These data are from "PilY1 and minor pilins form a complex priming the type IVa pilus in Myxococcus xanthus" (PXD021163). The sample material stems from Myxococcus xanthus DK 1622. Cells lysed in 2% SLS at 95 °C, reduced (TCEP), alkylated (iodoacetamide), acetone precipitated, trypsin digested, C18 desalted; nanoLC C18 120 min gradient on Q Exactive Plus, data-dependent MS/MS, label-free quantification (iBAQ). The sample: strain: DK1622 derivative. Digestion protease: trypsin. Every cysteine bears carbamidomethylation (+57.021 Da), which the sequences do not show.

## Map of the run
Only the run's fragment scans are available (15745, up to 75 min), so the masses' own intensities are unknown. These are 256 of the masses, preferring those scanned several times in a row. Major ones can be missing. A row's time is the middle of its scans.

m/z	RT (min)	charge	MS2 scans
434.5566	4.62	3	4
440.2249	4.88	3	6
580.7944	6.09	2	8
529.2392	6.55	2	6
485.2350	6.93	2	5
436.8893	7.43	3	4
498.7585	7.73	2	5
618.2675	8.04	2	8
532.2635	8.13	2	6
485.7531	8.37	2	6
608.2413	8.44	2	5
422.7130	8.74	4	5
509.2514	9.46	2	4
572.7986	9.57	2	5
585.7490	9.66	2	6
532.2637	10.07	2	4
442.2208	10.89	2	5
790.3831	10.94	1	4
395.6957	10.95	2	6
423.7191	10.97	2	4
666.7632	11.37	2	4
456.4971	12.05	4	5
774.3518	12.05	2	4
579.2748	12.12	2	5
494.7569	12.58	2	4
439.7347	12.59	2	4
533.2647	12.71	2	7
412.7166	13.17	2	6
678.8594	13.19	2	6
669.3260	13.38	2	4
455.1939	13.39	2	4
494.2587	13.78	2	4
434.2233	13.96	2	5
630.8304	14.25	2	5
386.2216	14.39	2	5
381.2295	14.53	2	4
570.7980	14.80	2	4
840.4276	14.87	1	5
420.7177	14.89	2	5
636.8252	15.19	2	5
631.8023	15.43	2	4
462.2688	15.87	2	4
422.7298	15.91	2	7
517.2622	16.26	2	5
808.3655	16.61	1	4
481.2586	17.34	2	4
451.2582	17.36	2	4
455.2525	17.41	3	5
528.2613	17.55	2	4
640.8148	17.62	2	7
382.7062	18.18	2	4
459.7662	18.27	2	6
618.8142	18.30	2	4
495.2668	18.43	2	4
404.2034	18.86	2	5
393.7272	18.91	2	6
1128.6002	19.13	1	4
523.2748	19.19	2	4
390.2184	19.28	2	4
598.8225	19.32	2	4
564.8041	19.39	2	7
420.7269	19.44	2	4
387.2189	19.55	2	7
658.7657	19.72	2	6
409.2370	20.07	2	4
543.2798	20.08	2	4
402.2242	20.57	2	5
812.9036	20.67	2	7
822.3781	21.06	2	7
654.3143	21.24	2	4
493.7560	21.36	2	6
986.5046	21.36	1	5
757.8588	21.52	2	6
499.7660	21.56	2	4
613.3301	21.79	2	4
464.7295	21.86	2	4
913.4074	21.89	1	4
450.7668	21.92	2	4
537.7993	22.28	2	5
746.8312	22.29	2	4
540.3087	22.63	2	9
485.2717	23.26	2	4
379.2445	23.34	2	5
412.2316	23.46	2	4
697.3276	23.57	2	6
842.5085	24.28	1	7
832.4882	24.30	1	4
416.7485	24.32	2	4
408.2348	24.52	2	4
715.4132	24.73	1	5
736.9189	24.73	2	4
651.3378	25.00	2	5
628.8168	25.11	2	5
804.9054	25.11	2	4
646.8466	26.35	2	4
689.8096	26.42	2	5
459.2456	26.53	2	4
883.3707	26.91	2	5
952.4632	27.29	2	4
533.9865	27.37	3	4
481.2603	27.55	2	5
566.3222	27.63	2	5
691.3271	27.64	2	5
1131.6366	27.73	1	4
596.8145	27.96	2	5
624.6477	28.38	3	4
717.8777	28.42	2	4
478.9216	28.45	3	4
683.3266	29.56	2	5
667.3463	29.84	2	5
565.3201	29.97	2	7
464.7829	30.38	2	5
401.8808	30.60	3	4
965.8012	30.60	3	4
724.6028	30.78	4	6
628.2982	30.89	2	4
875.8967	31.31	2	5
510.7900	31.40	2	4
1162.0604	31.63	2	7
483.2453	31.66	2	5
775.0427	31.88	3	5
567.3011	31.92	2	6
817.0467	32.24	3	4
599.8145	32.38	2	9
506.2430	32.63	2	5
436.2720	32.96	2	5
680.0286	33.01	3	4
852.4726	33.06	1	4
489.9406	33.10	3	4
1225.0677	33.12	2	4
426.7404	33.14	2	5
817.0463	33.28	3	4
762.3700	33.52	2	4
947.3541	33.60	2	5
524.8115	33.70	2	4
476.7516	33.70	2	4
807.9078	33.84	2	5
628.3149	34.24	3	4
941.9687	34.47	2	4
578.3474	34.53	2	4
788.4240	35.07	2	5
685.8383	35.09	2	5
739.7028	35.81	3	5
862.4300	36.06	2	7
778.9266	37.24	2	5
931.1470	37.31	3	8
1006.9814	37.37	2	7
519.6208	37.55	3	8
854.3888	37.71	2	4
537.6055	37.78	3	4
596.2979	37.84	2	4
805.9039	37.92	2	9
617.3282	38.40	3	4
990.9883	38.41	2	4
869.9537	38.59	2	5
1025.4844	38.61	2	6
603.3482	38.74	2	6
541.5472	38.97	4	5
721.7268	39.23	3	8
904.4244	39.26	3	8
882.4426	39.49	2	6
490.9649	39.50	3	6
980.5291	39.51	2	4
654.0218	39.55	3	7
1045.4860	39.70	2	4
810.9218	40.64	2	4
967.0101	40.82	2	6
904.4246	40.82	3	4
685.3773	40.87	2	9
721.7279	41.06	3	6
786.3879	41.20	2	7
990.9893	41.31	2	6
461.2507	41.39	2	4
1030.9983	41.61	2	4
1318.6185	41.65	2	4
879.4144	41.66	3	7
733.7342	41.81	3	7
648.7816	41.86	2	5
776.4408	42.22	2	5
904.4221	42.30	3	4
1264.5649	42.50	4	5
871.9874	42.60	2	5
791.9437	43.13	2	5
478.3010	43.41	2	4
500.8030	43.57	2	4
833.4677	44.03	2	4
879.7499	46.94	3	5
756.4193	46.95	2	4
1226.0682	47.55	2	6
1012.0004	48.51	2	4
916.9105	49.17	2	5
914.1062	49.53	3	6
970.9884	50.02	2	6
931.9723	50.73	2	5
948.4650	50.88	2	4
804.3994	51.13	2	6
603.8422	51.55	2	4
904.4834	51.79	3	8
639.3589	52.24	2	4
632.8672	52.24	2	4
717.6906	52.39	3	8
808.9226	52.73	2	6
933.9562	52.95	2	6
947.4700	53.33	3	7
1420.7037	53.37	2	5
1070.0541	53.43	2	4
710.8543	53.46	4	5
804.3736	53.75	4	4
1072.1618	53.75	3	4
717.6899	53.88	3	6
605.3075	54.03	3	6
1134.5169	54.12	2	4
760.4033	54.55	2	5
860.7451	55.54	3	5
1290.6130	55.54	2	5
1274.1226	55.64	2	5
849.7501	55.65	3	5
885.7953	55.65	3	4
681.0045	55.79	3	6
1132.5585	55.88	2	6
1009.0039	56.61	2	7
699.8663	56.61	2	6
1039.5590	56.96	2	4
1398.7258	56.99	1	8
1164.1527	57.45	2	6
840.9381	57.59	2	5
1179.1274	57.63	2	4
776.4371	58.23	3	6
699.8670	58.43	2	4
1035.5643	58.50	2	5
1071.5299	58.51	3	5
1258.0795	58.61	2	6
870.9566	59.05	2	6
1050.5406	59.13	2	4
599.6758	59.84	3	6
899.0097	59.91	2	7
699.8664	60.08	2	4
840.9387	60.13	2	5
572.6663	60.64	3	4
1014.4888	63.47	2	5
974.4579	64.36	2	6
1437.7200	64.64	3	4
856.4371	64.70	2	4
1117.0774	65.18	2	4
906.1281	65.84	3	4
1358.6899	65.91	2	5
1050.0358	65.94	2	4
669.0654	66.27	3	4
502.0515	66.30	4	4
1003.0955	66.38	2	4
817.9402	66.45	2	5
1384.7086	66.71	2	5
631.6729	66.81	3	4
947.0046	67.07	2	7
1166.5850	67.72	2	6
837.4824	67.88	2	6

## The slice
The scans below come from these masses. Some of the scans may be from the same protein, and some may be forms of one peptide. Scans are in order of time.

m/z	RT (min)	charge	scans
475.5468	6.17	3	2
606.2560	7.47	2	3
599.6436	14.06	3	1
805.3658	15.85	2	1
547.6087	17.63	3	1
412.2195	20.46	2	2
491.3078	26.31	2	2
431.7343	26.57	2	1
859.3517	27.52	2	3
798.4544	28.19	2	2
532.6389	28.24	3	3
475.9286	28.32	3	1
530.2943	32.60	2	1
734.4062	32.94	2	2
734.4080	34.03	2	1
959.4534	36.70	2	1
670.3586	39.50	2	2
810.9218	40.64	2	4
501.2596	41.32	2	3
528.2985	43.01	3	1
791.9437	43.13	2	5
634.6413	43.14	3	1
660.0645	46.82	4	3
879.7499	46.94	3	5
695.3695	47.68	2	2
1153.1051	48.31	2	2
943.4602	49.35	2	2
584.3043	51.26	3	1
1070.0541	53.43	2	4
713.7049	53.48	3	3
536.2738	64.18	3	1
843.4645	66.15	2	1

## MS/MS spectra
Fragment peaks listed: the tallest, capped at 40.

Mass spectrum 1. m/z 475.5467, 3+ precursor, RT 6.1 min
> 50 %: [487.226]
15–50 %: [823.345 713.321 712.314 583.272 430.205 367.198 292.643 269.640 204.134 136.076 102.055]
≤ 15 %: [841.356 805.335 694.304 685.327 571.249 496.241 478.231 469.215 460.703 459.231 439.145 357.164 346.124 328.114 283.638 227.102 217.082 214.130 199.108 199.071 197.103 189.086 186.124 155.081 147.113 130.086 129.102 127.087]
Annotation: 147.113 -> y(1) | 204.134 -> y(2) | 367.198 -> y(3) | 496.241 -> y(4) | 583.272 -> y(5) | 712.314 -> y(6) | 841.356 -> y(7) | 214.130 -> b(2) | 430.205 -> b(4) | 487.226 -> b(5) | 292.643 -> b(6)++ | 713.321 -> b(7) | 357.164 -> b(7)++ | 129.102 -> y(1)-H2O | 130.086 -> y(1)-NH3 | 186.124 -> y(2)-H2O | 478.231 -> y(4)-H2O | 694.304 -> y(6)-H2O | 823.345 -> y(7)-H2O | 460.703 -> y(8)-H2O++ | 197.103 -> b(2)-NH3 | 469.215 -> b(5)-H2O | 283.638 -> b(6)-H2O++ | 459.231 -> a(5) | 685.327 -> a(7) | 127.087 -> int GP-CO | 155.081 -> int GP | 189.086 -> int TD-CO | 199.071 -> int TD-H2O | 199.108 -> int PE-CO | 217.082 -> int TD | 227.102 -> int PE | 328.114 -> int EES-H2O | 346.124 -> int EES | 102.055 -> Imm-E | 136.076 -> Imm-Y
Matches:
- GRTDGPEESEYGK, near certain

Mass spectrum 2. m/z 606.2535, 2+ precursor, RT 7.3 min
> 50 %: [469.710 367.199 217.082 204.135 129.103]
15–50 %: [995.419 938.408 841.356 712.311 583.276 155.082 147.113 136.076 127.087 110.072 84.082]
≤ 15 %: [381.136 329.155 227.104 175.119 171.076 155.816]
Compared with scan 1, the neutral mass is about 213.13 Da lighter. The peaks in common include scan 1's y(1), y(2), y(3), y(5), y(6) and y(7). Shifted by that mass: scan 1's b(4) to 217.082 (b(2) here).
Annotation: 147.113 -> y(1) | 204.135 -> y(2) | 367.199 -> y(3) | 583.276 -> y(5) | 712.311 -> y(6) | 841.356 -> y(7) | 938.408 -> y(8) | 469.710 -> y(8)++ | 995.419 -> y(9) | 217.082 -> b(2) | 129.103 -> y(1)-H2O | 127.087 -> int GP-CO | 155.082 -> int GP | 227.104 -> int PE | 84.082 -> Imm-K-NH3 | 136.076 -> Imm-Y
Matches:
- TDGPEESEYGK, very likely

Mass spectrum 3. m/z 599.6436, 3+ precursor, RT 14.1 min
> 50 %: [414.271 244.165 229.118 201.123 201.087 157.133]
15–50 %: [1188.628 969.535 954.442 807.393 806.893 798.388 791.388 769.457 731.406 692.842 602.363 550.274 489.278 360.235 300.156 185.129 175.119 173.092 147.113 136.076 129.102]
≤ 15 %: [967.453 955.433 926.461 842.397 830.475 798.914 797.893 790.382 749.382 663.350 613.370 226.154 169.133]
Annotation: 175.119 -> y(1) | 360.235 -> y(3) | 489.278 -> y(4) | 602.363 -> y(5) | 731.406 -> y(6) | 830.475 -> y(7) | 1188.628 -> y(11) | 663.350 -> y(12)++ | 806.893 -> y(15)++ | 185.129 -> b(2) | 967.453 -> b(10) | 797.893 -> y(15)-H2O++ | 798.388 -> y(15)-NH3++ | 157.133 -> a(2) | 300.156 -> int IEG | 807.393 -> y(15)++ 13C
Matches:
- AIEASHGATEVEIEGKR, near certain

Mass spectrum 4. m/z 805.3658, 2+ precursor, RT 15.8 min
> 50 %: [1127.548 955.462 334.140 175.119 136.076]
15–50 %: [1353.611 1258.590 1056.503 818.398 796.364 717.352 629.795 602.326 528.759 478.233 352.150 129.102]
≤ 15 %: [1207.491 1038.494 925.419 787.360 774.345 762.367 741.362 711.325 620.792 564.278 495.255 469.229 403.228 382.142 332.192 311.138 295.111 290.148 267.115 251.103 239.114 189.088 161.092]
Annotation: 175.119 -> y(1) | 290.148 -> y(2) | 403.228 -> y(3) | 602.326 -> y(5) | 717.352 -> y(6) | 818.398 -> y(7) | 955.462 -> y(8) | 478.233 -> y(8)++ | 1056.503 -> y(9) | 528.759 -> y(9)++ | 1127.548 -> y(10) | 564.278 -> y(10)++ | 1258.590 -> y(11) | 629.795 -> y(11)++ | 711.325 -> y(12)++ | 189.088 -> b(2) | 352.150 -> b(3) | 1207.491 -> b(11) | 469.229 -> y(8)-H2O++ | 1038.494 -> y(9)-H2O | 620.792 -> y(11)-H2O++ | 334.140 -> b(3)-H2O | 161.092 -> a(2) | 796.364 -> prec-H2O++ | 239.114 -> int TH | 251.103 -> int SY | 267.115 -> int YM-CO | 295.111 -> int YM | 382.142 -> int SYM | 136.076 -> Imm-Y
Matches:
- TSYMATHTDAQLDR, near certain

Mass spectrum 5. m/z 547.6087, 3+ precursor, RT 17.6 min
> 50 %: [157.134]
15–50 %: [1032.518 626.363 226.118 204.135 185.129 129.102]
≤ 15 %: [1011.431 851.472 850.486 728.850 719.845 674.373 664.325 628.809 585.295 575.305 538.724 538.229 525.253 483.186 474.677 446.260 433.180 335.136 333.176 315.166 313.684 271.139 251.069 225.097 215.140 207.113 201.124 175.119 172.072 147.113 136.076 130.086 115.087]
Against scan 3, this peptide measures about 156.10 Da lighter. Recurring here: that scan's b(2). Shifted by that mass: that scan's y(3) to 204.135 (y(2) here), y(4) to 333.176 (y(3) here), y(5) to 446.260 (y(4) here), y(6) to 575.305 (y(5) here), y(7) to 674.373 (y(6) here).
Annotation: 147.113 -> y(1) | 204.135 -> y(2) | 333.176 -> y(3) | 446.260 -> y(4) | 575.305 -> y(5) | 674.373 -> y(6) | 1032.518 -> y(10) | 585.295 -> y(11)++ | 628.809 -> y(12)++ | 664.325 -> y(13)++ | 728.850 -> y(14)++ | 185.129 -> b(2) | 129.102 -> y(1)-H2O | 130.086 -> y(1)-NH3 | 315.166 -> y(3)-H2O | 719.845 -> y(14)-H2O++ | 157.134 -> a(2) | 225.097 -> int SH
Matches:
- AIEASHGATEVEIEGK, near certain

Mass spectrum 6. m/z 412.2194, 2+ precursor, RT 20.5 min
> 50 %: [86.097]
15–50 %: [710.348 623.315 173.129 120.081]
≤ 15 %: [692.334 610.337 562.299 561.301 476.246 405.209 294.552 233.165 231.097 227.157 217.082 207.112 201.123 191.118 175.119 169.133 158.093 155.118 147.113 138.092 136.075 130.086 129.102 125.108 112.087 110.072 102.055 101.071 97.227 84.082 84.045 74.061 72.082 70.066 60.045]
Annotation: 175.119 -> y(1) | 405.209 -> y(3) | 476.246 -> y(4) | 623.315 -> y(5) | 710.348 -> y(6) | 201.123 -> b(2) | 158.093 -> y(1)-NH3 | 692.334 -> y(6)-H2O | 173.129 -> a(2) | 231.097 -> int TE | 60.045 -> Imm-S | 74.061 -> Imm-T | 84.045 -> Imm-E-H2O | 86.097 -> Imm-L/I | 102.055 -> Imm-E | 112.087 -> Imm-R-NH3 | 120.081 -> Imm-F
Matches:
- LSFATER, near certain

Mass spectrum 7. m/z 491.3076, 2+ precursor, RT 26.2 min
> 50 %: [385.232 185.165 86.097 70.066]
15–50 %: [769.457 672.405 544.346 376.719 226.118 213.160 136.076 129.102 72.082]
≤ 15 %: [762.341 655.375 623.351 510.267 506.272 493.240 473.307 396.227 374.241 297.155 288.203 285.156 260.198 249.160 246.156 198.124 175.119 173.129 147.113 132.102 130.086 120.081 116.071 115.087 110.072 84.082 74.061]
Annotation: 147.113 -> y(1) | 260.198 -> y(2) | 374.241 -> y(3) | 473.307 -> y(4) | 544.346 -> y(5) | 672.405 -> y(6) | 769.457 -> y(7) | 385.232 -> y(7)++ | 213.160 -> b(2) | 129.102 -> y(1)-H2O | 130.086 -> y(1)-NH3 | 655.375 -> y(6)-NH3 | 376.719 -> y(7)-NH3++ | 185.165 -> a(2) | 198.124 -> int PQ-CO | 226.118 -> int PQ | 285.156 -> int AVN | 297.155 -> int PQA | 396.227 -> int VPQA | 510.267 -> int PQAVN | 623.351 -> int PQAVNI | 70.066 -> Imm-P | 72.082 -> Imm-V | 84.082 -> Imm-K-NH3 | 86.097 -> Imm-L/I
Matches:
- LVPQAVNIK, near certain

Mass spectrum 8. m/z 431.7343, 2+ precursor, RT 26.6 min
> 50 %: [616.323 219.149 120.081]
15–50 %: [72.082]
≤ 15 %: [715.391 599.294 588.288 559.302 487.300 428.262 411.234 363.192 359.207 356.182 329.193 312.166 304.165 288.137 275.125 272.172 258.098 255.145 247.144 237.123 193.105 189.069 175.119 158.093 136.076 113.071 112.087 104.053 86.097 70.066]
Annotation: 175.119 -> y(1) | 272.172 -> y(2) | 329.193 -> y(3) | 428.262 -> y(4) | 559.302 -> y(5) | 616.323 -> y(6) | 715.391 -> y(7) | 247.144 -> b(2) | 304.165 -> b(3) | 158.093 -> y(1)-NH3 | 255.145 -> y(2)-NH3 | 312.166 -> y(3)-NH3 | 411.234 -> y(4)-NH3 | 599.294 -> y(6)-NH3 | 219.149 -> a(2) | 189.069 -> int GM | 288.137 -> int VGM | 70.066 -> Imm-P | 72.082 -> Imm-V | 104.053 -> Imm-M | 112.087 -> Imm-R-NH3 | 120.081 -> Imm-F
Matches:
- FVGMVGPR, near certain

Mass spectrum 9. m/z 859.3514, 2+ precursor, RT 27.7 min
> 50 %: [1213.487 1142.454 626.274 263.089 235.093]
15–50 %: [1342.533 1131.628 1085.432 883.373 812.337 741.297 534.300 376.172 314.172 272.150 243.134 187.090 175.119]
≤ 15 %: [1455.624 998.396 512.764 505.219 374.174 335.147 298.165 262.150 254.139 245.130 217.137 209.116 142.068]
Annotation: 175.119 -> y(1) | 335.147 -> y(2) | 626.274 -> y(4) | 741.297 -> y(5) | 812.337 -> y(6) | 883.373 -> y(7) | 998.396 -> y(8) | 1085.432 -> y(9) | 1142.454 -> y(10) | 1213.487 -> y(11) | 1342.533 -> y(12) | 1455.624 -> y(13) | 263.089 -> b(2) | 376.172 -> b(3) | 505.219 -> b(4) | 235.093 -> a(2) | 217.137 -> int ML-CO | 243.134 -> int LE | 245.130 -> int ML | 314.172 -> int LEA | 374.174 -> int MLE
Matches:
- MMLEAGSDAADYQCR, near certain

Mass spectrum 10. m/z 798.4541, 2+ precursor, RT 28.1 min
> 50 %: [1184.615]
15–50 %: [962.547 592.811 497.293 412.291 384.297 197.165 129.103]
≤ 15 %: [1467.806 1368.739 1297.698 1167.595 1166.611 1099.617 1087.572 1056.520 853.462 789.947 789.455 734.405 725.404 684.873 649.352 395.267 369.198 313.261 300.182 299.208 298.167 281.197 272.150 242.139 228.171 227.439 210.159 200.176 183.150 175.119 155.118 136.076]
Annotation: 497.293 -> y(4) | 725.404 -> y(6) | 853.462 -> y(7) | 1087.572 -> y(9) | 1184.615 -> y(10) | 592.811 -> y(10)++ | 1297.698 -> y(11) | 649.352 -> y(11)++ | 1368.739 -> y(12) | 684.873 -> y(12)++ | 1467.806 -> y(13) | 734.405 -> y(13)++ | 228.171 -> b(2) | 299.208 -> b(3) | 412.291 -> b(4) | 1099.617 -> b(10) | 129.103 -> y(1)-H2O | 1166.611 -> y(10)-H2O | 1167.595 -> y(10)-NH3 | 210.159 -> b(2)-H2O | 281.197 -> b(3)-H2O | 395.267 -> b(4)-NH3 | 200.176 -> a(2) | 384.297 -> a(4) | 789.455 -> prec-H2O++ | 789.947 -> prec-NH3++
Matches:
- KVALPSFQLDGHRK, near certain

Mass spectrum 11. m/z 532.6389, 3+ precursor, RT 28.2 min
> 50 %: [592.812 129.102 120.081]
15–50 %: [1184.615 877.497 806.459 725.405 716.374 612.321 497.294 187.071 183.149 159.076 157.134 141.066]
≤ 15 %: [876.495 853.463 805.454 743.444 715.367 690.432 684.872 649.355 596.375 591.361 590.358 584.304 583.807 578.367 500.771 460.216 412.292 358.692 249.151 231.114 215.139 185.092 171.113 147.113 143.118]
Same neutral mass as scan 10, in a different charge state and at about the same time. The peaks in common include that scan's b(4), y(4), y(6), y(7), y(10), y(10)++, y(11)++ and y(12)++.
Annotation: 147.113 -> y(1) | 497.294 -> y(4) | 249.151 -> y(4)++ | 612.321 -> y(5) | 725.405 -> y(6) | 853.463 -> y(7) | 500.771 -> y(8)++ | 1184.615 -> y(10) | 592.812 -> y(10)++ | 649.355 -> y(11)++ | 684.872 -> y(12)++ | 412.292 -> b(4) | 596.375 -> b(6) | 743.444 -> b(7) | 129.102 -> y(1)-H2O | 583.807 -> y(10)-H2O++ | 584.304 -> y(10)-NH3++ | 578.367 -> b(6)-H2O | 143.118 -> int VA-CO | 171.113 -> int VA | 185.092 -> int PS | 460.216 -> int PSFQ | 120.081 -> Imm-F
Matches:
- KVALPSFQLDGHRK, near certain

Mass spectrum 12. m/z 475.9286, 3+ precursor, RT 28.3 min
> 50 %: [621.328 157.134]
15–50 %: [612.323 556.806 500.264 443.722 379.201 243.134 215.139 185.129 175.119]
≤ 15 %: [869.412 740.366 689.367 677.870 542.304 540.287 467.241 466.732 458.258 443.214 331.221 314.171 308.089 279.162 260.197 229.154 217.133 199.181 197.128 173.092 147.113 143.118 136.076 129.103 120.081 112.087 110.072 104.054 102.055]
Annotation: 175.119 -> y(1) | 331.221 -> y(2) | 279.162 -> y(4)++ | 379.201 -> y(6)++ | 443.722 -> y(7)++ | 500.264 -> y(8)++ | 556.806 -> y(9)++ | 621.328 -> y(10)++ | 677.870 -> y(11)++ | 185.129 -> b(2) | 314.171 -> b(3) | 540.287 -> y(4)-NH3 | 740.366 -> y(6)-NH3 | 869.412 -> y(7)-NH3 | 612.323 -> y(10)-H2O++ | 157.134 -> a(2) | 215.139 -> int LE-CO | 243.134 -> int LE | 443.214 -> int IEAE | 102.055 -> Imm-E | 112.087 -> Imm-R-NH3
Matches:
- ALEIIEAEPERR, near certain

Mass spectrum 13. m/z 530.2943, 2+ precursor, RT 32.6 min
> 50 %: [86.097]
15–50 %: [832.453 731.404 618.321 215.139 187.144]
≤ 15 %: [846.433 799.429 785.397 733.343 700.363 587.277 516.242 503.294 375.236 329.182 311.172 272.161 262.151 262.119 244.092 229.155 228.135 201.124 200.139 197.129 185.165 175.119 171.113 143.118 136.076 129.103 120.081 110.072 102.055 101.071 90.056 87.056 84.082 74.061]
Annotation: 175.119 -> y(1) | 262.151 -> y(2) | 375.236 -> y(3) | 503.294 -> y(4) | 618.321 -> y(5) | 731.404 -> y(6) | 832.453 -> y(7) | 228.135 -> b(3) | 329.182 -> b(4) | 311.172 -> b(4)-H2O | 87.056 -> a(2) | 200.139 -> a(3) | 143.118 -> int GI-CO | 171.113 -> int GI | 187.144 -> int IT-CO | 197.129 -> int IT-H2O | 201.124 -> int LS | 215.139 -> int IT | 244.092 -> int DQ | 272.161 -> int GIT | 74.061 -> Imm-T | 86.097 -> Imm-L/I | 101.071 -> Imm-Q
Matches:
- GGITLDQLSR, near certain

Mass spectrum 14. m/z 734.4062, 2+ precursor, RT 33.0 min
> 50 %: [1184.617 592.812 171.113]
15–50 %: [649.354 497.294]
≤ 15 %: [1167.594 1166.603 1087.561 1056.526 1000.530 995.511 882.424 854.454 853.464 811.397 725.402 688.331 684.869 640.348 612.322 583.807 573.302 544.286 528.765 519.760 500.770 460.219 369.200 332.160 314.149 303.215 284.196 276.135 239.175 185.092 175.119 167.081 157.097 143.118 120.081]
Relative to scan 10, this peptide measures about 128.10 Da lighter. Shared peaks include scan 10's y(4), y(6), y(7), y(9), y(10), y(10)++, y(11)++ and y(12)++. Moved by the same mass: scan 10's b(3) to 171.113 (b(2) here), b(4) to 284.196 (b(3) here).
Annotation: 303.215 -> y(2) | 497.294 -> y(4) | 612.322 -> y(5) | 725.402 -> y(6) | 853.464 -> y(7) | 1000.530 -> y(8) | 500.770 -> y(8)++ | 1087.561 -> y(9) | 544.286 -> y(9)++ | 1184.617 -> y(10) | 592.812 -> y(10)++ | 649.354 -> y(11)++ | 684.869 -> y(12)++ | 171.113 -> b(2) | 284.196 -> b(3) | 1166.603 -> y(10)-H2O | 1167.594 -> y(10)-NH3 | 583.807 -> y(10)-H2O++ | 640.348 -> y(11)-H2O++ | 143.118 -> a(2) | 157.097 -> int PS-CO | 167.081 -> int PS-H2O | 185.092 -> int PS | 276.135 -> int FQ | 314.149 -> int PSF-H2O | 332.160 -> int PSF | 460.219 -> int PSFQ | 573.302 -> int PSFQL | 688.331 -> int PSFQLD | 120.081 -> Imm-F
Matches:
- VALPSFQLDGHRK, near certain

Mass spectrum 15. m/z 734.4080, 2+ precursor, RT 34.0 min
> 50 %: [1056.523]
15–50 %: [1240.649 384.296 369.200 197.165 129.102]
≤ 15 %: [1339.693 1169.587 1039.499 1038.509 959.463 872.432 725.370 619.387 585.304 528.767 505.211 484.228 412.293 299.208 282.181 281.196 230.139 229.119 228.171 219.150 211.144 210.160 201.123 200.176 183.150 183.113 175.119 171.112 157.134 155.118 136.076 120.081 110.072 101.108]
Against scan 10, this peptide measures about 128.09 Da lighter. Recurring here: scan 10's b(2), b(3) and b(4). Shifted by that mass, divided by the ion's charge: that scan's y(4) to 369.200 (y(3) here), y(7) to 725.370 (y(6) here), y(9) to 959.463 (y(8) here), y(10) to 1056.523 (y(9) here), y(10)++ to 528.767 (y(9)++ here).
Annotation: 175.119 -> y(1) | 369.200 -> y(3) | 484.228 -> y(4) | 725.370 -> y(6) | 872.432 -> y(7) | 959.463 -> y(8) | 1056.523 -> y(9) | 528.767 -> y(9)++ | 1169.587 -> y(10) | 585.304 -> y(10)++ | 1240.649 -> y(11) | 1339.693 -> y(12) | 228.171 -> b(2) | 299.208 -> b(3) | 412.293 -> b(4) | 1038.509 -> y(9)-H2O | 1039.499 -> y(9)-NH3 | 210.160 -> b(2)-H2O | 211.144 -> b(2)-NH3 | 281.196 -> b(3)-H2O | 282.181 -> b(3)-NH3 | 101.108 -> a(1) | 200.176 -> a(2) | 384.296 -> a(4) | 171.112 -> int VA | 201.123 -> int LD-CO | 229.119 -> int LD | 110.072 -> Imm-H | 120.081 -> Imm-F
Matches:
- KVALPSFQLDGHR, near certain

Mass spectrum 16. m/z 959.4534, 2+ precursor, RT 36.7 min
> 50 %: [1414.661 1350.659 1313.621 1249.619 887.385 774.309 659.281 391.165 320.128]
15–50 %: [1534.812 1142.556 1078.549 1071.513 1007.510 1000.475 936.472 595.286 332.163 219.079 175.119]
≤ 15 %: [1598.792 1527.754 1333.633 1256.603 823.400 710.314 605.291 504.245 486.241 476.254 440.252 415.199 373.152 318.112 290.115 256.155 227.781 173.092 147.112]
Annotation: 175.119 -> y(1) | 659.281 -> y(5) | 774.309 -> y(6) | 887.385 -> y(7) | 1000.475 -> y(8) | 1071.513 -> y(9) | 1142.556 -> y(10) | 1256.603 -> y(11) | 1313.621 -> y(12) | 1414.661 -> y(13) | 1527.754 -> y(14) | 1598.792 -> y(15) | 173.092 -> b(2) | 320.128 -> b(3) | 391.165 -> b(4) | 504.245 -> b(5) | 605.291 -> b(6) | 595.286 -> y(5)-CH4SO | 710.314 -> y(6)-CH4SO | 823.400 -> y(7)-CH4SO | 1078.549 -> y(10)-CH4SO | 1249.619 -> y(12)-CH4SO | 1350.659 -> y(13)-CH4SO | 373.152 -> b(4)-H2O | 440.252 -> b(5)-CH4SO | 486.241 -> b(5)-H2O | 476.254 -> a(5) | 219.079 -> int AM(ox) | 290.115 -> int AM(ox)A | 332.163 -> int M(ox)AL
Matches:
- TAM(ox)ALTGNAALLDSSYM(ox)R, near certain

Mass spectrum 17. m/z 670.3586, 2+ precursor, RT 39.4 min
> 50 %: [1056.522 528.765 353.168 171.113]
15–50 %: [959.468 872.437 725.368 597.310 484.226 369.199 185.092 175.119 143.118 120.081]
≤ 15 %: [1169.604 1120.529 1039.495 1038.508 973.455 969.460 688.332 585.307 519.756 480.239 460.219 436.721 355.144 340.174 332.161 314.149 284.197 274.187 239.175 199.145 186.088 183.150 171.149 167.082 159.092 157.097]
Against scan 14, the neutral mass is about 128.10 Da lighter. The peaks in common include that scan's b(2) and b(3). Shifted by that mass: scan 14's y(2) to 175.119 (y(1) here), y(4) to 369.199 (y(3) here), y(5) to 484.226 (y(4) here), y(6) to 597.310 (y(5) here), y(7) to 725.368 (y(6) here).
Annotation: 175.119 -> y(1) | 369.199 -> y(3) | 484.226 -> y(4) | 597.310 -> y(5) | 725.368 -> y(6) | 872.437 -> y(7) | 436.721 -> y(7)++ | 959.468 -> y(8) | 480.239 -> y(8)++ | 1056.522 -> y(9) | 528.765 -> y(9)++ | 1169.604 -> y(10) | 585.307 -> y(10)++ | 171.113 -> b(2) | 284.197 -> b(3) | 1038.508 -> y(9)-H2O | 1039.495 -> y(9)-NH3 | 519.756 -> y(9)-H2O++ | 143.118 -> a(2) | 157.097 -> int PS-CO | 167.082 -> int PS-H2O | 185.092 -> int PS | 314.149 -> int PSF-H2O | 332.161 -> int PSF | 460.219 -> int PSFQ | 688.332 -> int PSFQLD | 120.081 -> Imm-F
Matches:
- VALPSFQLDGHR, near certain

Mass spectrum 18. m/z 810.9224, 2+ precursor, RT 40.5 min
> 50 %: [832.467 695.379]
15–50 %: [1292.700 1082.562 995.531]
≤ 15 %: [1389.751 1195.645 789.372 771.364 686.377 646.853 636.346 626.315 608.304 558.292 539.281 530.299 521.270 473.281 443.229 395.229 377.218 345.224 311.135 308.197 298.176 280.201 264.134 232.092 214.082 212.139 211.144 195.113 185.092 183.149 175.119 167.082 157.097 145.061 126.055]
Annotation: 175.119 -> y(1) | 345.224 -> y(3) | 473.281 -> y(4) | 636.346 -> y(5) | 832.467 -> y(7) | 995.531 -> y(8) | 1082.562 -> y(9) | 1195.645 -> y(10) | 1292.700 -> y(11) | 646.853 -> y(11)++ | 1389.751 -> y(12) | 695.379 -> y(12)++ | 145.061 -> b(2) | 232.092 -> b(3) | 539.281 -> b(6) | 626.315 -> b(7) | 789.372 -> b(8) | 686.377 -> y(12)-H2O++ | 214.082 -> b(3)-H2O | 311.135 -> b(4)-H2O | 521.270 -> b(6)-H2O | 608.304 -> b(7)-H2O | 771.364 -> b(8)-H2O | 157.097 -> int SP-CO | 167.082 -> int SP-H2O | 183.149 -> int PL-CO | 185.092 -> int SP | 195.113 -> int PP | 211.144 -> int PL | 298.176 -> int PLS | 308.197 -> int PPL | 395.229 -> int SPPL | 558.292 -> int PPLSY
Matches:
- SGSPPLSYPVYQGIR, near certain

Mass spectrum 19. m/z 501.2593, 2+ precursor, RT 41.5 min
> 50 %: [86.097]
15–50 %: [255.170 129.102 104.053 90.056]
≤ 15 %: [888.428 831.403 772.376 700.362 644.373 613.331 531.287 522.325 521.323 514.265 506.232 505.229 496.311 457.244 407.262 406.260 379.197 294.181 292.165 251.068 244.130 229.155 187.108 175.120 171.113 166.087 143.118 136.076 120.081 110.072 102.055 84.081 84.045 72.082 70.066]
Annotation: 166.087 -> y(1) | 294.181 -> y(2) | 457.244 -> y(3) | 514.265 -> y(4) | 613.331 -> y(5) | 700.362 -> y(6) | 831.403 -> y(7) | 888.428 -> y(8) | 171.113 -> b(2) | 143.118 -> a(2) | 187.108 -> int SV | 244.130 -> int SVG | 292.165 -> int YK | 72.082 -> Imm-V | 84.081 -> Imm-K-NH3 | 86.097 -> Imm-L/I | 104.053 -> Imm-M | 120.081 -> Imm-F | 136.076 -> Imm-Y
Matches:
- LGMSVGYKF, near certain

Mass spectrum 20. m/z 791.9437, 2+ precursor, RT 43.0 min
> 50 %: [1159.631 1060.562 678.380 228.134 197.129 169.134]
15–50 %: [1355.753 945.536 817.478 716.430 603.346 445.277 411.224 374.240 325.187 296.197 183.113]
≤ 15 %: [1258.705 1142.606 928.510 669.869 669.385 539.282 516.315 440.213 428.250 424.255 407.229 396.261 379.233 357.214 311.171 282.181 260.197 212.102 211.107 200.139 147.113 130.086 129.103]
Annotation: 147.113 -> y(1) | 260.197 -> y(2) | 374.240 -> y(3) | 445.277 -> y(4) | 516.315 -> y(5) | 603.346 -> y(6) | 716.430 -> y(7) | 817.478 -> y(8) | 945.536 -> y(9) | 1060.562 -> y(10) | 1159.631 -> y(11) | 1258.705 -> y(12) | 1355.753 -> y(13) | 678.380 -> y(13)++ | 228.134 -> b(2) | 325.187 -> b(3) | 424.255 -> b(4) | 129.103 -> y(1)-H2O | 130.086 -> y(1)-NH3 | 357.214 -> y(3)-NH3 | 428.250 -> y(4)-NH3 | 928.510 -> y(9)-NH3 | 1142.606 -> y(11)-NH3 | 669.869 -> y(13)-NH3++ | 211.107 -> b(2)-NH3 | 407.229 -> b(4)-NH3 | 200.139 -> a(2) | 396.261 -> a(4) | 169.134 -> int PV-CO | 197.129 -> int PV | 212.102 -> int NP | 296.197 -> int PVV | 311.171 -> int NPV | 411.224 -> int PVVD | 539.282 -> int PVVDQ
Matches:
- LNPVVDQTLSAANLK, near certain

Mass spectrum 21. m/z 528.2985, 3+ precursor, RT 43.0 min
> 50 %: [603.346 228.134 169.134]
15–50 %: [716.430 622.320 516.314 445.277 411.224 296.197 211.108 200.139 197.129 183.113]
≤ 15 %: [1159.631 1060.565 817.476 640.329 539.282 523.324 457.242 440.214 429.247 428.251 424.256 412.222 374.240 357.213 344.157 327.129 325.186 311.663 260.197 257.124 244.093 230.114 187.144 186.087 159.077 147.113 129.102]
Same neutral mass as scan 20, in a different charge state and at about the same time. The peaks in common include scan 20's y(3), y(4), y(5), y(6), y(7), y(8), y(10) and y(11).
Annotation: 147.113 -> y(1) | 260.197 -> y(2) | 374.240 -> y(3) | 445.277 -> y(4) | 516.314 -> y(5) | 603.346 -> y(6) | 716.430 -> y(7) | 817.476 -> y(8) | 1060.565 -> y(10) | 1159.631 -> y(11) | 228.134 -> b(2) | 325.186 -> b(3) | 424.256 -> b(4) | 523.324 -> b(5) | 129.102 -> y(1)-H2O | 357.213 -> y(3)-NH3 | 428.251 -> y(4)-NH3 | 211.108 -> b(2)-NH3 | 200.139 -> a(2) | 159.077 -> int SA | 169.134 -> int PV-CO | 186.087 -> int AN | 197.129 -> int PV | 230.114 -> int QT | 244.093 -> int DQ | 257.124 -> int AAN | 296.197 -> int PVV | 344.157 -> int SAAN | 411.224 -> int PVVD | 539.282 -> int PVVDQ | 640.329 -> int PVVDQT
Matches:
- LNPVVDQTLSAANLK, near certain

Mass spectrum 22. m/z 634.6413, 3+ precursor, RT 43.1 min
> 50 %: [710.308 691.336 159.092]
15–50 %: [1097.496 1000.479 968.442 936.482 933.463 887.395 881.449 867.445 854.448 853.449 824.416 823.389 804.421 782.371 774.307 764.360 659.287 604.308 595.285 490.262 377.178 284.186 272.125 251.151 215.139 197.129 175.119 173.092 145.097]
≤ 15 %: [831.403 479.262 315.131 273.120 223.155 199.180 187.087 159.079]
Relative to scan 16, the neutral mass is about 15.99 Da lighter. The peaks in common include that scan's b(2), y(1), y(5), y(6), y(7) and y(8).
Annotation: 175.119 -> y(1) | 659.287 -> y(5) | 774.307 -> y(6) | 887.395 -> y(7) | 1000.479 -> y(8) | 173.092 -> b(2) | 831.403 -> b(9) | 595.285 -> y(5)-CH4SO | 710.308 -> y(6)-CH4SO | 936.482 -> y(8)-CH4SO | 145.097 -> a(2) | 273.120 -> int TGN
Matches:
- TAMALTGNAALLDSSYM(ox)R, very likely
Apparently also in the isolation window: HLLDESSWELSNISDR/3 at m/z 634.31, with 251.151 -> b(2) | 377.178 -> y(3) | 479.262 -> b(4) | 490.262 -> y(4) | 604.308 -> y(5) | 691.336 -> y(6) | 782.371 -> b(7) | 804.421 -> y(7) | 933.463 -> y(8) | 968.442 -> b(8) | 1097.496 -> b(9)

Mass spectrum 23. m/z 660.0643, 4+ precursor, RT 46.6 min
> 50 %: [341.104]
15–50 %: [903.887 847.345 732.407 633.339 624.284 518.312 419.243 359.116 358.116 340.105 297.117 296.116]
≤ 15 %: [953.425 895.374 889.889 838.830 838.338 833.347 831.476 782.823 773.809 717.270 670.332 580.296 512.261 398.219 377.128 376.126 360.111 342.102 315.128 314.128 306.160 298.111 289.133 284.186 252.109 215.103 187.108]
Annotation: 306.160 -> y(2) | 419.243 -> y(3) | 518.312 -> y(4) | 633.339 -> y(5) | 732.407 -> y(6) | 831.476 -> y(7) | 398.219 -> b(3) | 512.261 -> b(4) | 670.332 -> b(6) | 782.823 -> b(14)++ | 847.345 -> b(15)++ | 903.887 -> b(16)++ | 953.425 -> b(17)++ | 289.133 -> y(2)-NH3 | 838.338 -> b(15)-H2O++ | 838.830 -> b(15)-NH3++ | 895.374 -> b(16)-NH3++ | 187.108 -> int VD-CO | 215.103 -> int VD | 252.109 -> int HN
Matches:
- IFHNTGPDNDSDHNELVVDVLMR, near certain

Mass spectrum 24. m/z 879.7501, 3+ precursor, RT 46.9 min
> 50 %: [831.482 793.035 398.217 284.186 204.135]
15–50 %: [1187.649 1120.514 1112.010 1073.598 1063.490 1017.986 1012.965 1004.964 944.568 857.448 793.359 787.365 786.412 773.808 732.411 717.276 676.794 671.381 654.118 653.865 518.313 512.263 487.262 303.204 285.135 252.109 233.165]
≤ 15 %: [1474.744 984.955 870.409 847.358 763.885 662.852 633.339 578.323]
The same neutral mass as scan 23, at another charge and at about the same time. Shared peaks include scan 23's b(3), b(4), b(15)++, y(4), y(5), y(6) and y(7).
Annotation: 518.313 -> y(4) | 633.339 -> y(5) | 732.411 -> y(6) | 831.482 -> y(7) | 944.568 -> y(8) | 1073.598 -> y(9) | 1187.649 -> y(10) | 662.852 -> y(11)++ | 763.885 -> y(13)++ | 1012.965 -> y(18)++ | 1063.490 -> y(19)++ | 1120.514 -> y(20)++ | 793.035 -> y(21)+++ | 398.217 -> b(3) | 512.263 -> b(4) | 847.358 -> b(15)++ | 1112.010 -> y(20)-NH3++ | 717.276 -> b(13)-NH3++ | 773.808 -> b(14)-H2O++ | 233.165 -> a(2) | 252.109 -> int HN | 285.135 -> int FH
Matches:
- IFHNTGPDNDSDHNELVVDVLMR, near certain

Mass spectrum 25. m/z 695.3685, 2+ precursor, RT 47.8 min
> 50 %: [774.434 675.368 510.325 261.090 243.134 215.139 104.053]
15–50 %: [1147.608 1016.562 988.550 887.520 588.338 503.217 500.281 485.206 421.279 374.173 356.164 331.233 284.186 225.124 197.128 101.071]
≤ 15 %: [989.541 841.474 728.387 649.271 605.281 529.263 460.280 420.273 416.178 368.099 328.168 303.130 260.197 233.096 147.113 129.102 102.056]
Annotation: 147.113 -> y(1) | 260.197 -> y(2) | 331.233 -> y(3) | 460.280 -> y(4) | 588.338 -> y(6) | 675.368 -> y(7) | 774.434 -> y(8) | 887.520 -> y(9) | 1016.562 -> y(10) | 1147.608 -> y(11) | 243.134 -> b(2) | 374.173 -> b(3) | 503.217 -> b(4) | 129.102 -> y(1)-H2O | 225.124 -> b(2)-H2O | 356.164 -> b(3)-H2O | 485.206 -> b(4)-H2O | 102.056 -> a(1) | 215.139 -> a(2) | 233.096 -> int ME-CO | 261.090 -> int ME | 104.053 -> Imm-M
Matches:
- ELMEIVSGAEALK, near certain

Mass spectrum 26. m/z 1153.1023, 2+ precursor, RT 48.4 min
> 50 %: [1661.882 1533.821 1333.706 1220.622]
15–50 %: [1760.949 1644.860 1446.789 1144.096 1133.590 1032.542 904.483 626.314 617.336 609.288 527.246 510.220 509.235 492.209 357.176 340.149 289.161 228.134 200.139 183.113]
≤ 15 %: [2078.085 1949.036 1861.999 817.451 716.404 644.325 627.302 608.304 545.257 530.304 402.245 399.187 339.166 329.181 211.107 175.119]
Annotation: 175.119 -> y(1) | 289.161 -> y(2) | 402.245 -> y(3) | 530.304 -> y(4) | 617.336 -> y(5) | 716.404 -> y(6) | 817.451 -> y(7) | 904.483 -> y(8) | 1032.542 -> y(9) | 1133.590 -> y(10) | 1220.622 -> y(11) | 1333.706 -> y(12) | 1446.789 -> y(13) | 1533.821 -> y(14) | 1661.882 -> y(15) | 1760.949 -> y(16) | 1861.999 -> y(17) | 1949.036 -> y(18) | 2078.085 -> y(19) | 228.134 -> b(2) | 357.176 -> b(3) | 545.257 -> b(5) | 644.325 -> b(6) | 1644.860 -> y(15)-NH3 | 211.107 -> b(2)-NH3 | 339.166 -> b(3)-H2O | 340.149 -> b(3)-NH3 | 527.246 -> b(5)-H2O | 626.314 -> b(6)-H2O | 627.302 -> b(6)-NH3 | 200.139 -> a(2) | 329.181 -> a(3) | 1144.096 -> prec-H2O++
Matches:
- QVESTVQSLLSTQSTVSQLNR, near certain

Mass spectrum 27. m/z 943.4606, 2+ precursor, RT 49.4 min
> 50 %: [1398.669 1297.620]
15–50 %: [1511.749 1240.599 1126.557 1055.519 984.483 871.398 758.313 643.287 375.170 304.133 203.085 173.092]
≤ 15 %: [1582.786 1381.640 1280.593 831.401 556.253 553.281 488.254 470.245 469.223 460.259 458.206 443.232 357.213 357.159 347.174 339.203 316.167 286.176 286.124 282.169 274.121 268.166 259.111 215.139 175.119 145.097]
Relative to scan 22, this peptide measures about 16.00 Da lighter. The peaks in common include scan 22's b(2), b(9) and y(1). Shifted by that mass: scan 22's y(5) to 643.287, y(6) to 758.313, y(7) to 871.398, y(8) to 984.483.
Annotation: 175.119 -> y(1) | 469.223 -> y(3) | 556.253 -> y(4) | 643.287 -> y(5) | 758.313 -> y(6) | 871.398 -> y(7) | 984.483 -> y(8) | 1055.519 -> y(9) | 1126.557 -> y(10) | 1240.599 -> y(11) | 1297.620 -> y(12) | 1398.669 -> y(13) | 1511.749 -> y(14) | 1582.786 -> y(15) | 173.092 -> b(2) | 304.133 -> b(3) | 375.170 -> b(4) | 488.254 -> b(5) | 831.401 -> b(9) | 1280.593 -> y(12)-NH3 | 1381.640 -> y(13)-NH3 | 286.124 -> b(3)-H2O | 357.159 -> b(4)-H2O | 470.245 -> b(5)-H2O | 145.097 -> a(2) | 347.174 -> a(4) | 460.259 -> a(5) | 203.085 -> int AM | 215.139 -> int LT | 268.166 -> int ALT-H2O | 274.121 -> int AMA | 286.176 -> int ALT | 316.167 -> int MAL
Matches:
- TAMALTGNAALLDSSYMR, near certain

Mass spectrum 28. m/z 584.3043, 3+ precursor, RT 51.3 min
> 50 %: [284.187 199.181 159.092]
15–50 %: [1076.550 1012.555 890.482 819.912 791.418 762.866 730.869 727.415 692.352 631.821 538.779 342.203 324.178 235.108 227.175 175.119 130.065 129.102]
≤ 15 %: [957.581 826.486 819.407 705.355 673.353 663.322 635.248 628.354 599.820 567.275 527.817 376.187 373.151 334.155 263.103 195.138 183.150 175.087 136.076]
Annotation: 692.352 -> y(5) | 791.418 -> y(6) | 890.482 -> y(7) | 1076.550 -> y(9) | 538.779 -> y(9)++ | 631.821 -> y(10)++ | 705.355 -> y(11)++ | 762.866 -> y(12)++ | 819.407 -> y(13)++ | 227.175 -> b(2) | 342.203 -> b(3) | 129.102 -> y(1)-H2O | 628.354 -> y(5)-CH4SO | 727.415 -> y(6)-CH4SO | 826.486 -> y(7)-CH4SO | 1012.555 -> y(9)-CH4SO | 599.820 -> y(10)-CH4SO++ | 673.353 -> y(11)-CH4SO++ | 730.869 -> y(12)-CH4SO++ | 199.181 -> a(2) | 235.108 -> int DF-CO | 263.103 -> int DF | 334.155 -> int FW | 373.151 -> int WGE | 376.187 -> int LDF | 159.092 -> Imm-W
Matches:
- ILDFWGEVVQM(ox)NRK, near certain

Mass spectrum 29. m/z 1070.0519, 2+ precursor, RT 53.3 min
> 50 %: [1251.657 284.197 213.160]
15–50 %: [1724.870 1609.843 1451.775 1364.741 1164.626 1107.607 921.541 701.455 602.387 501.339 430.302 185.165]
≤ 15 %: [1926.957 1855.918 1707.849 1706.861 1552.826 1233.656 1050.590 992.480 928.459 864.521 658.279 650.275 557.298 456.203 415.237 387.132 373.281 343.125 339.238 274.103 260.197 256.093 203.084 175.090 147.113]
Annotation: 147.113 -> y(1) | 260.197 -> y(2) | 373.281 -> y(3) | 430.302 -> y(4) | 501.339 -> y(5) | 602.387 -> y(6) | 701.455 -> y(7) | 864.521 -> y(8) | 921.541 -> y(9) | 1050.590 -> y(10) | 1107.607 -> y(11) | 1164.626 -> y(12) | 1251.657 -> y(13) | 1364.741 -> y(14) | 1451.775 -> y(15) | 1552.826 -> y(16) | 1609.843 -> y(17) | 1724.870 -> y(18) | 1855.918 -> y(19) | 928.459 -> y(19)++ | 1926.957 -> y(20) | 213.160 -> b(2) | 284.197 -> b(3) | 415.237 -> b(4) | 1233.656 -> y(13)-H2O | 1706.861 -> y(18)-H2O | 1707.849 -> y(18)-NH3 | 185.165 -> a(2) | 175.090 -> int AM-CO | 203.084 -> int AM | 256.093 -> int DGT-H2O | 274.103 -> int DGT
Matches:
- VLAMDGTSISGGEGYVTAGLLK, near certain

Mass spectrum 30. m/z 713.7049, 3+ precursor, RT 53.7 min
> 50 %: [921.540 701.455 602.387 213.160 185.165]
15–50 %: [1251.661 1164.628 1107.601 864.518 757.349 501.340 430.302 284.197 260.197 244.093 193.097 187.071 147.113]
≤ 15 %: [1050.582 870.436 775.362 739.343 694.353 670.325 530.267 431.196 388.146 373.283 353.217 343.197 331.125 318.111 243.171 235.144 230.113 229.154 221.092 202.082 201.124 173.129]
The same neutral mass as scan 29, in a different charge state and at about the same time. Shared peaks include that scan's y(6), y(7), y(8), y(9), y(10), y(11), y(12) and y(13).
Annotation: 147.113 -> y(1) | 260.197 -> y(2) | 373.283 -> y(3) | 430.302 -> y(4) | 501.340 -> y(5) | 602.387 -> y(6) | 701.455 -> y(7) | 864.518 -> y(8) | 921.540 -> y(9) | 1050.582 -> y(10) | 1107.601 -> y(11) | 1164.628 -> y(12) | 1251.661 -> y(13) | 213.160 -> b(2) | 284.197 -> b(3) | 530.267 -> b(5) | 775.362 -> b(8) | 243.171 -> y(2)-NH3 | 670.325 -> b(7)-H2O | 757.349 -> b(8)-H2O | 870.436 -> b(9)-H2O | 185.165 -> a(2) | 173.129 -> int SI-CO | 187.071 -> int GE | 193.097 -> int GY-CO | 201.124 -> int SI | 202.082 -> int SGG | 221.092 -> int GY | 230.113 -> int TAG | 244.093 -> int GGE | 318.111 -> int AMD | 331.125 -> int SGGE | 343.197 -> int TAGL | 431.196 -> int LAMD
Matches:
- VLAMDGTSISGGEGYVTAGLLK, near certain

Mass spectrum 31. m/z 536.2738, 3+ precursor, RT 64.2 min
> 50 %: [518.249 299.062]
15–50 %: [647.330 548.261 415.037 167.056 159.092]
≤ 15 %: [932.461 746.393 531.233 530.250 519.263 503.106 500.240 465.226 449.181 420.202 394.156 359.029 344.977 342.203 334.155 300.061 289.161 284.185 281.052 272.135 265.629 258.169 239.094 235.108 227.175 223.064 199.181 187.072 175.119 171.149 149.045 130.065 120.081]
Against scan 28, the neutral mass is about 144.09 Da lighter. Recurring here: scan 28's b(2) and b(3). Shifted by that mass: that scan's y(5) to 548.261 (y(4) here), y(6) to 647.330 (y(5) here), y(7) to 746.393 (y(6) here), y(9) to 932.461 (y(8) here).
Annotation: 175.119 -> y(1) | 289.161 -> y(2) | 420.202 -> y(3) | 548.261 -> y(4) | 647.330 -> y(5) | 746.393 -> y(6) | 932.461 -> y(8) | 227.175 -> b(2) | 342.203 -> b(3) | 272.135 -> y(2)-NH3 | 530.250 -> y(4)-H2O | 531.233 -> y(4)-NH3 | 199.181 -> a(2) | 449.181 -> int DFW | 120.081 -> Imm-F | 159.092 -> Imm-W
Matches:
- ILDFWGEVVQMNR, near certain

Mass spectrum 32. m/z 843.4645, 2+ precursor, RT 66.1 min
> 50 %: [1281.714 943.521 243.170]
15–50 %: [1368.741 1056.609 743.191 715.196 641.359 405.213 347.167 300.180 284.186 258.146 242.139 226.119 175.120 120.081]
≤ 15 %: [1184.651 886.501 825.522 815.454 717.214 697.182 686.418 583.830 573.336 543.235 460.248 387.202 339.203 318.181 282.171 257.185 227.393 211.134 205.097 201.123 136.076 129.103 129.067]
Annotation: 175.120 -> y(1) | 347.167 -> y(3) | 460.248 -> y(4) | 573.336 -> y(5) | 686.418 -> y(6) | 815.454 -> y(7) | 886.501 -> y(8) | 943.521 -> y(9) | 1056.609 -> y(10) | 1184.651 -> y(11) | 1281.714 -> y(12) | 641.359 -> y(12)++ | 1368.741 -> y(13) | 205.097 -> b(2) | 318.181 -> b(3) | 405.213 -> b(4) | 583.830 -> y(11)-H2O++ | 387.202 -> b(4)-H2O | 129.067 -> int GA | 201.123 -> int IS | 226.119 -> int PQ | 258.146 -> int GIS | 339.203 -> int PQL | 120.081 -> Imm-F
Matches:
- FGISPQLGAEILLGDR, near certain

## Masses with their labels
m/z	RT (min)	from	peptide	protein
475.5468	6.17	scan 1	GRTDGPEESEYGK	Outer membrane protein beta-barrel domain-containing protein (Q1D0J9)
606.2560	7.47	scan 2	TDGPEESEYGK	Outer membrane protein beta-barrel domain-containing protein (Q1D0J9)
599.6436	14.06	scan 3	AIEASHGATEVEIEGKR	Aminotransferase, class II (Q1D5Z3)
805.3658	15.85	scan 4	TSYMATHTDAQLDR	Aminotransferase, class II (Q1D5Z3)
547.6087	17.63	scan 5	AIEASHGATEVEIEGK	Aminotransferase, class II (Q1D5Z3)
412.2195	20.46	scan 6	LSFATER	Aminotransferase, class II (Q1D5Z3)
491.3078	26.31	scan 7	LVPQAVNIK	atpG
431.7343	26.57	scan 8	FVGMVGPR	Outer membrane protein beta-barrel domain-containing protein (Q1D0J9)
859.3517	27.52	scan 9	MMLEAGSDAADYQCR	Patatin-like phospholipase family protein (Q1D4F3)
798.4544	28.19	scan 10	KVALPSFQLDGHRK	Patatin-like phospholipase family protein (Q1D4F3)
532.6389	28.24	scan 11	KVALPSFQLDGHRK	Patatin-like phospholipase family protein (Q1D4F3)
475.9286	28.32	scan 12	ALEIIEAEPERR	Aminotransferase, class II (Q1D5Z3)
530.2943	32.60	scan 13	GGITLDQLSR	Aminotransferase, class II (Q1D5Z3)
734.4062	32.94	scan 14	VALPSFQLDGHRK	Patatin-like phospholipase family protein (Q1D4F3)
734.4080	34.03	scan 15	KVALPSFQLDGHR	Patatin-like phospholipase family protein (Q1D4F3)
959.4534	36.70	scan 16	TAM(ox)ALTGNAALLDSSYM(ox)R	Patatin-like phospholipase family protein (Q1D4F3)
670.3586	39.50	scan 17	VALPSFQLDGHR	Patatin-like phospholipase family protein (Q1D4F3)
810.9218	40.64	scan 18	SGSPPLSYPVYQGIR	Patatin-like phospholipase family protein (Q1D4F3)
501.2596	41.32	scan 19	LGMSVGYKF	Outer membrane protein beta-barrel domain-containing protein (Q1D0J9)
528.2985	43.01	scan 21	LNPVVDQTLSAANLK	Patatin-like phospholipase family protein (Q1D4F3)
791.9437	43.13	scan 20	LNPVVDQTLSAANLK	Patatin-like phospholipase family protein (Q1D4F3)
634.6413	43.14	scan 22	TAMALTGNAALLDSSYM(ox)R	Patatin-like phospholipase family protein (Q1D4F3)
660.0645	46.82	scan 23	IFHNTGPDNDSDHNELVVDVLMR	Patatin-like phospholipase family protein (Q1D4F3)
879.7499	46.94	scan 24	IFHNTGPDNDSDHNELVVDVLMR	Patatin-like phospholipase family protein (Q1D4F3)
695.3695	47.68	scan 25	ELMEIVSGAEALK	atpG
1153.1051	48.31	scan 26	QVESTVQSLLSTQSTVSQLNR	Patatin-like phospholipase family protein (Q1D4F3)
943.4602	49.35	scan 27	TAMALTGNAALLDSSYMR	Patatin-like phospholipase family protein (Q1D4F3)
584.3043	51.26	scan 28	ILDFWGEVVQM(ox)NRK	Patatin-like phospholipase family protein (Q1D4F3)
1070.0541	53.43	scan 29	VLAMDGTSISGGEGYVTAGLLK	Patatin-like phospholipase family protein (Q1D4F3)
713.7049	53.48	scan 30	VLAMDGTSISGGEGYVTAGLLK	Patatin-like phospholipase family protein (Q1D4F3)
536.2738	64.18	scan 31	ILDFWGEVVQMNR	Patatin-like phospholipase family protein (Q1D4F3)
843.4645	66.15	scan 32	FGISPQLGAEILLGDR	Outer membrane protein beta-barrel domain-containing protein (Q1D0J9)

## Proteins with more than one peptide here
- Scans 1, 2, 8, 19 and 32: 5 peptides of Outer membrane protein beta-barrel domain-containing protein (MXAN_5686, Q1D0J9). These scans cover residues 28-40, 105-112, 141-156 and 180-188 of its 188 residues.
- Scans 3, 4, 5, 6, 12 and 13: 6 peptides of Aminotransferase, class II (MXAN_3748, Q1D5Z3). These scans cover residues 28-44, 145-151, 285-296, 366-379 and 435-444 of its 512 residues.
- Scans 7 and 25: 2 peptides of ATP synthase gamma chain (atpG, Q1CX34). These scans cover residues 225-233 and 282-294 of its 294 residues.
- Scans 9, 10, 11, 14, 15, 16, 17, 18, 20, 21, 22, 23, 24, 26, 27, 28, 29, 30 and 31: 13 peptides of Patatin-like phospholipase family protein (MXAN_4295, Q1D4F3). These scans cover residues 5-26, 74-87, 94-111, 130-143, 152-189, 282-296 and 306-341 of its 359 residues.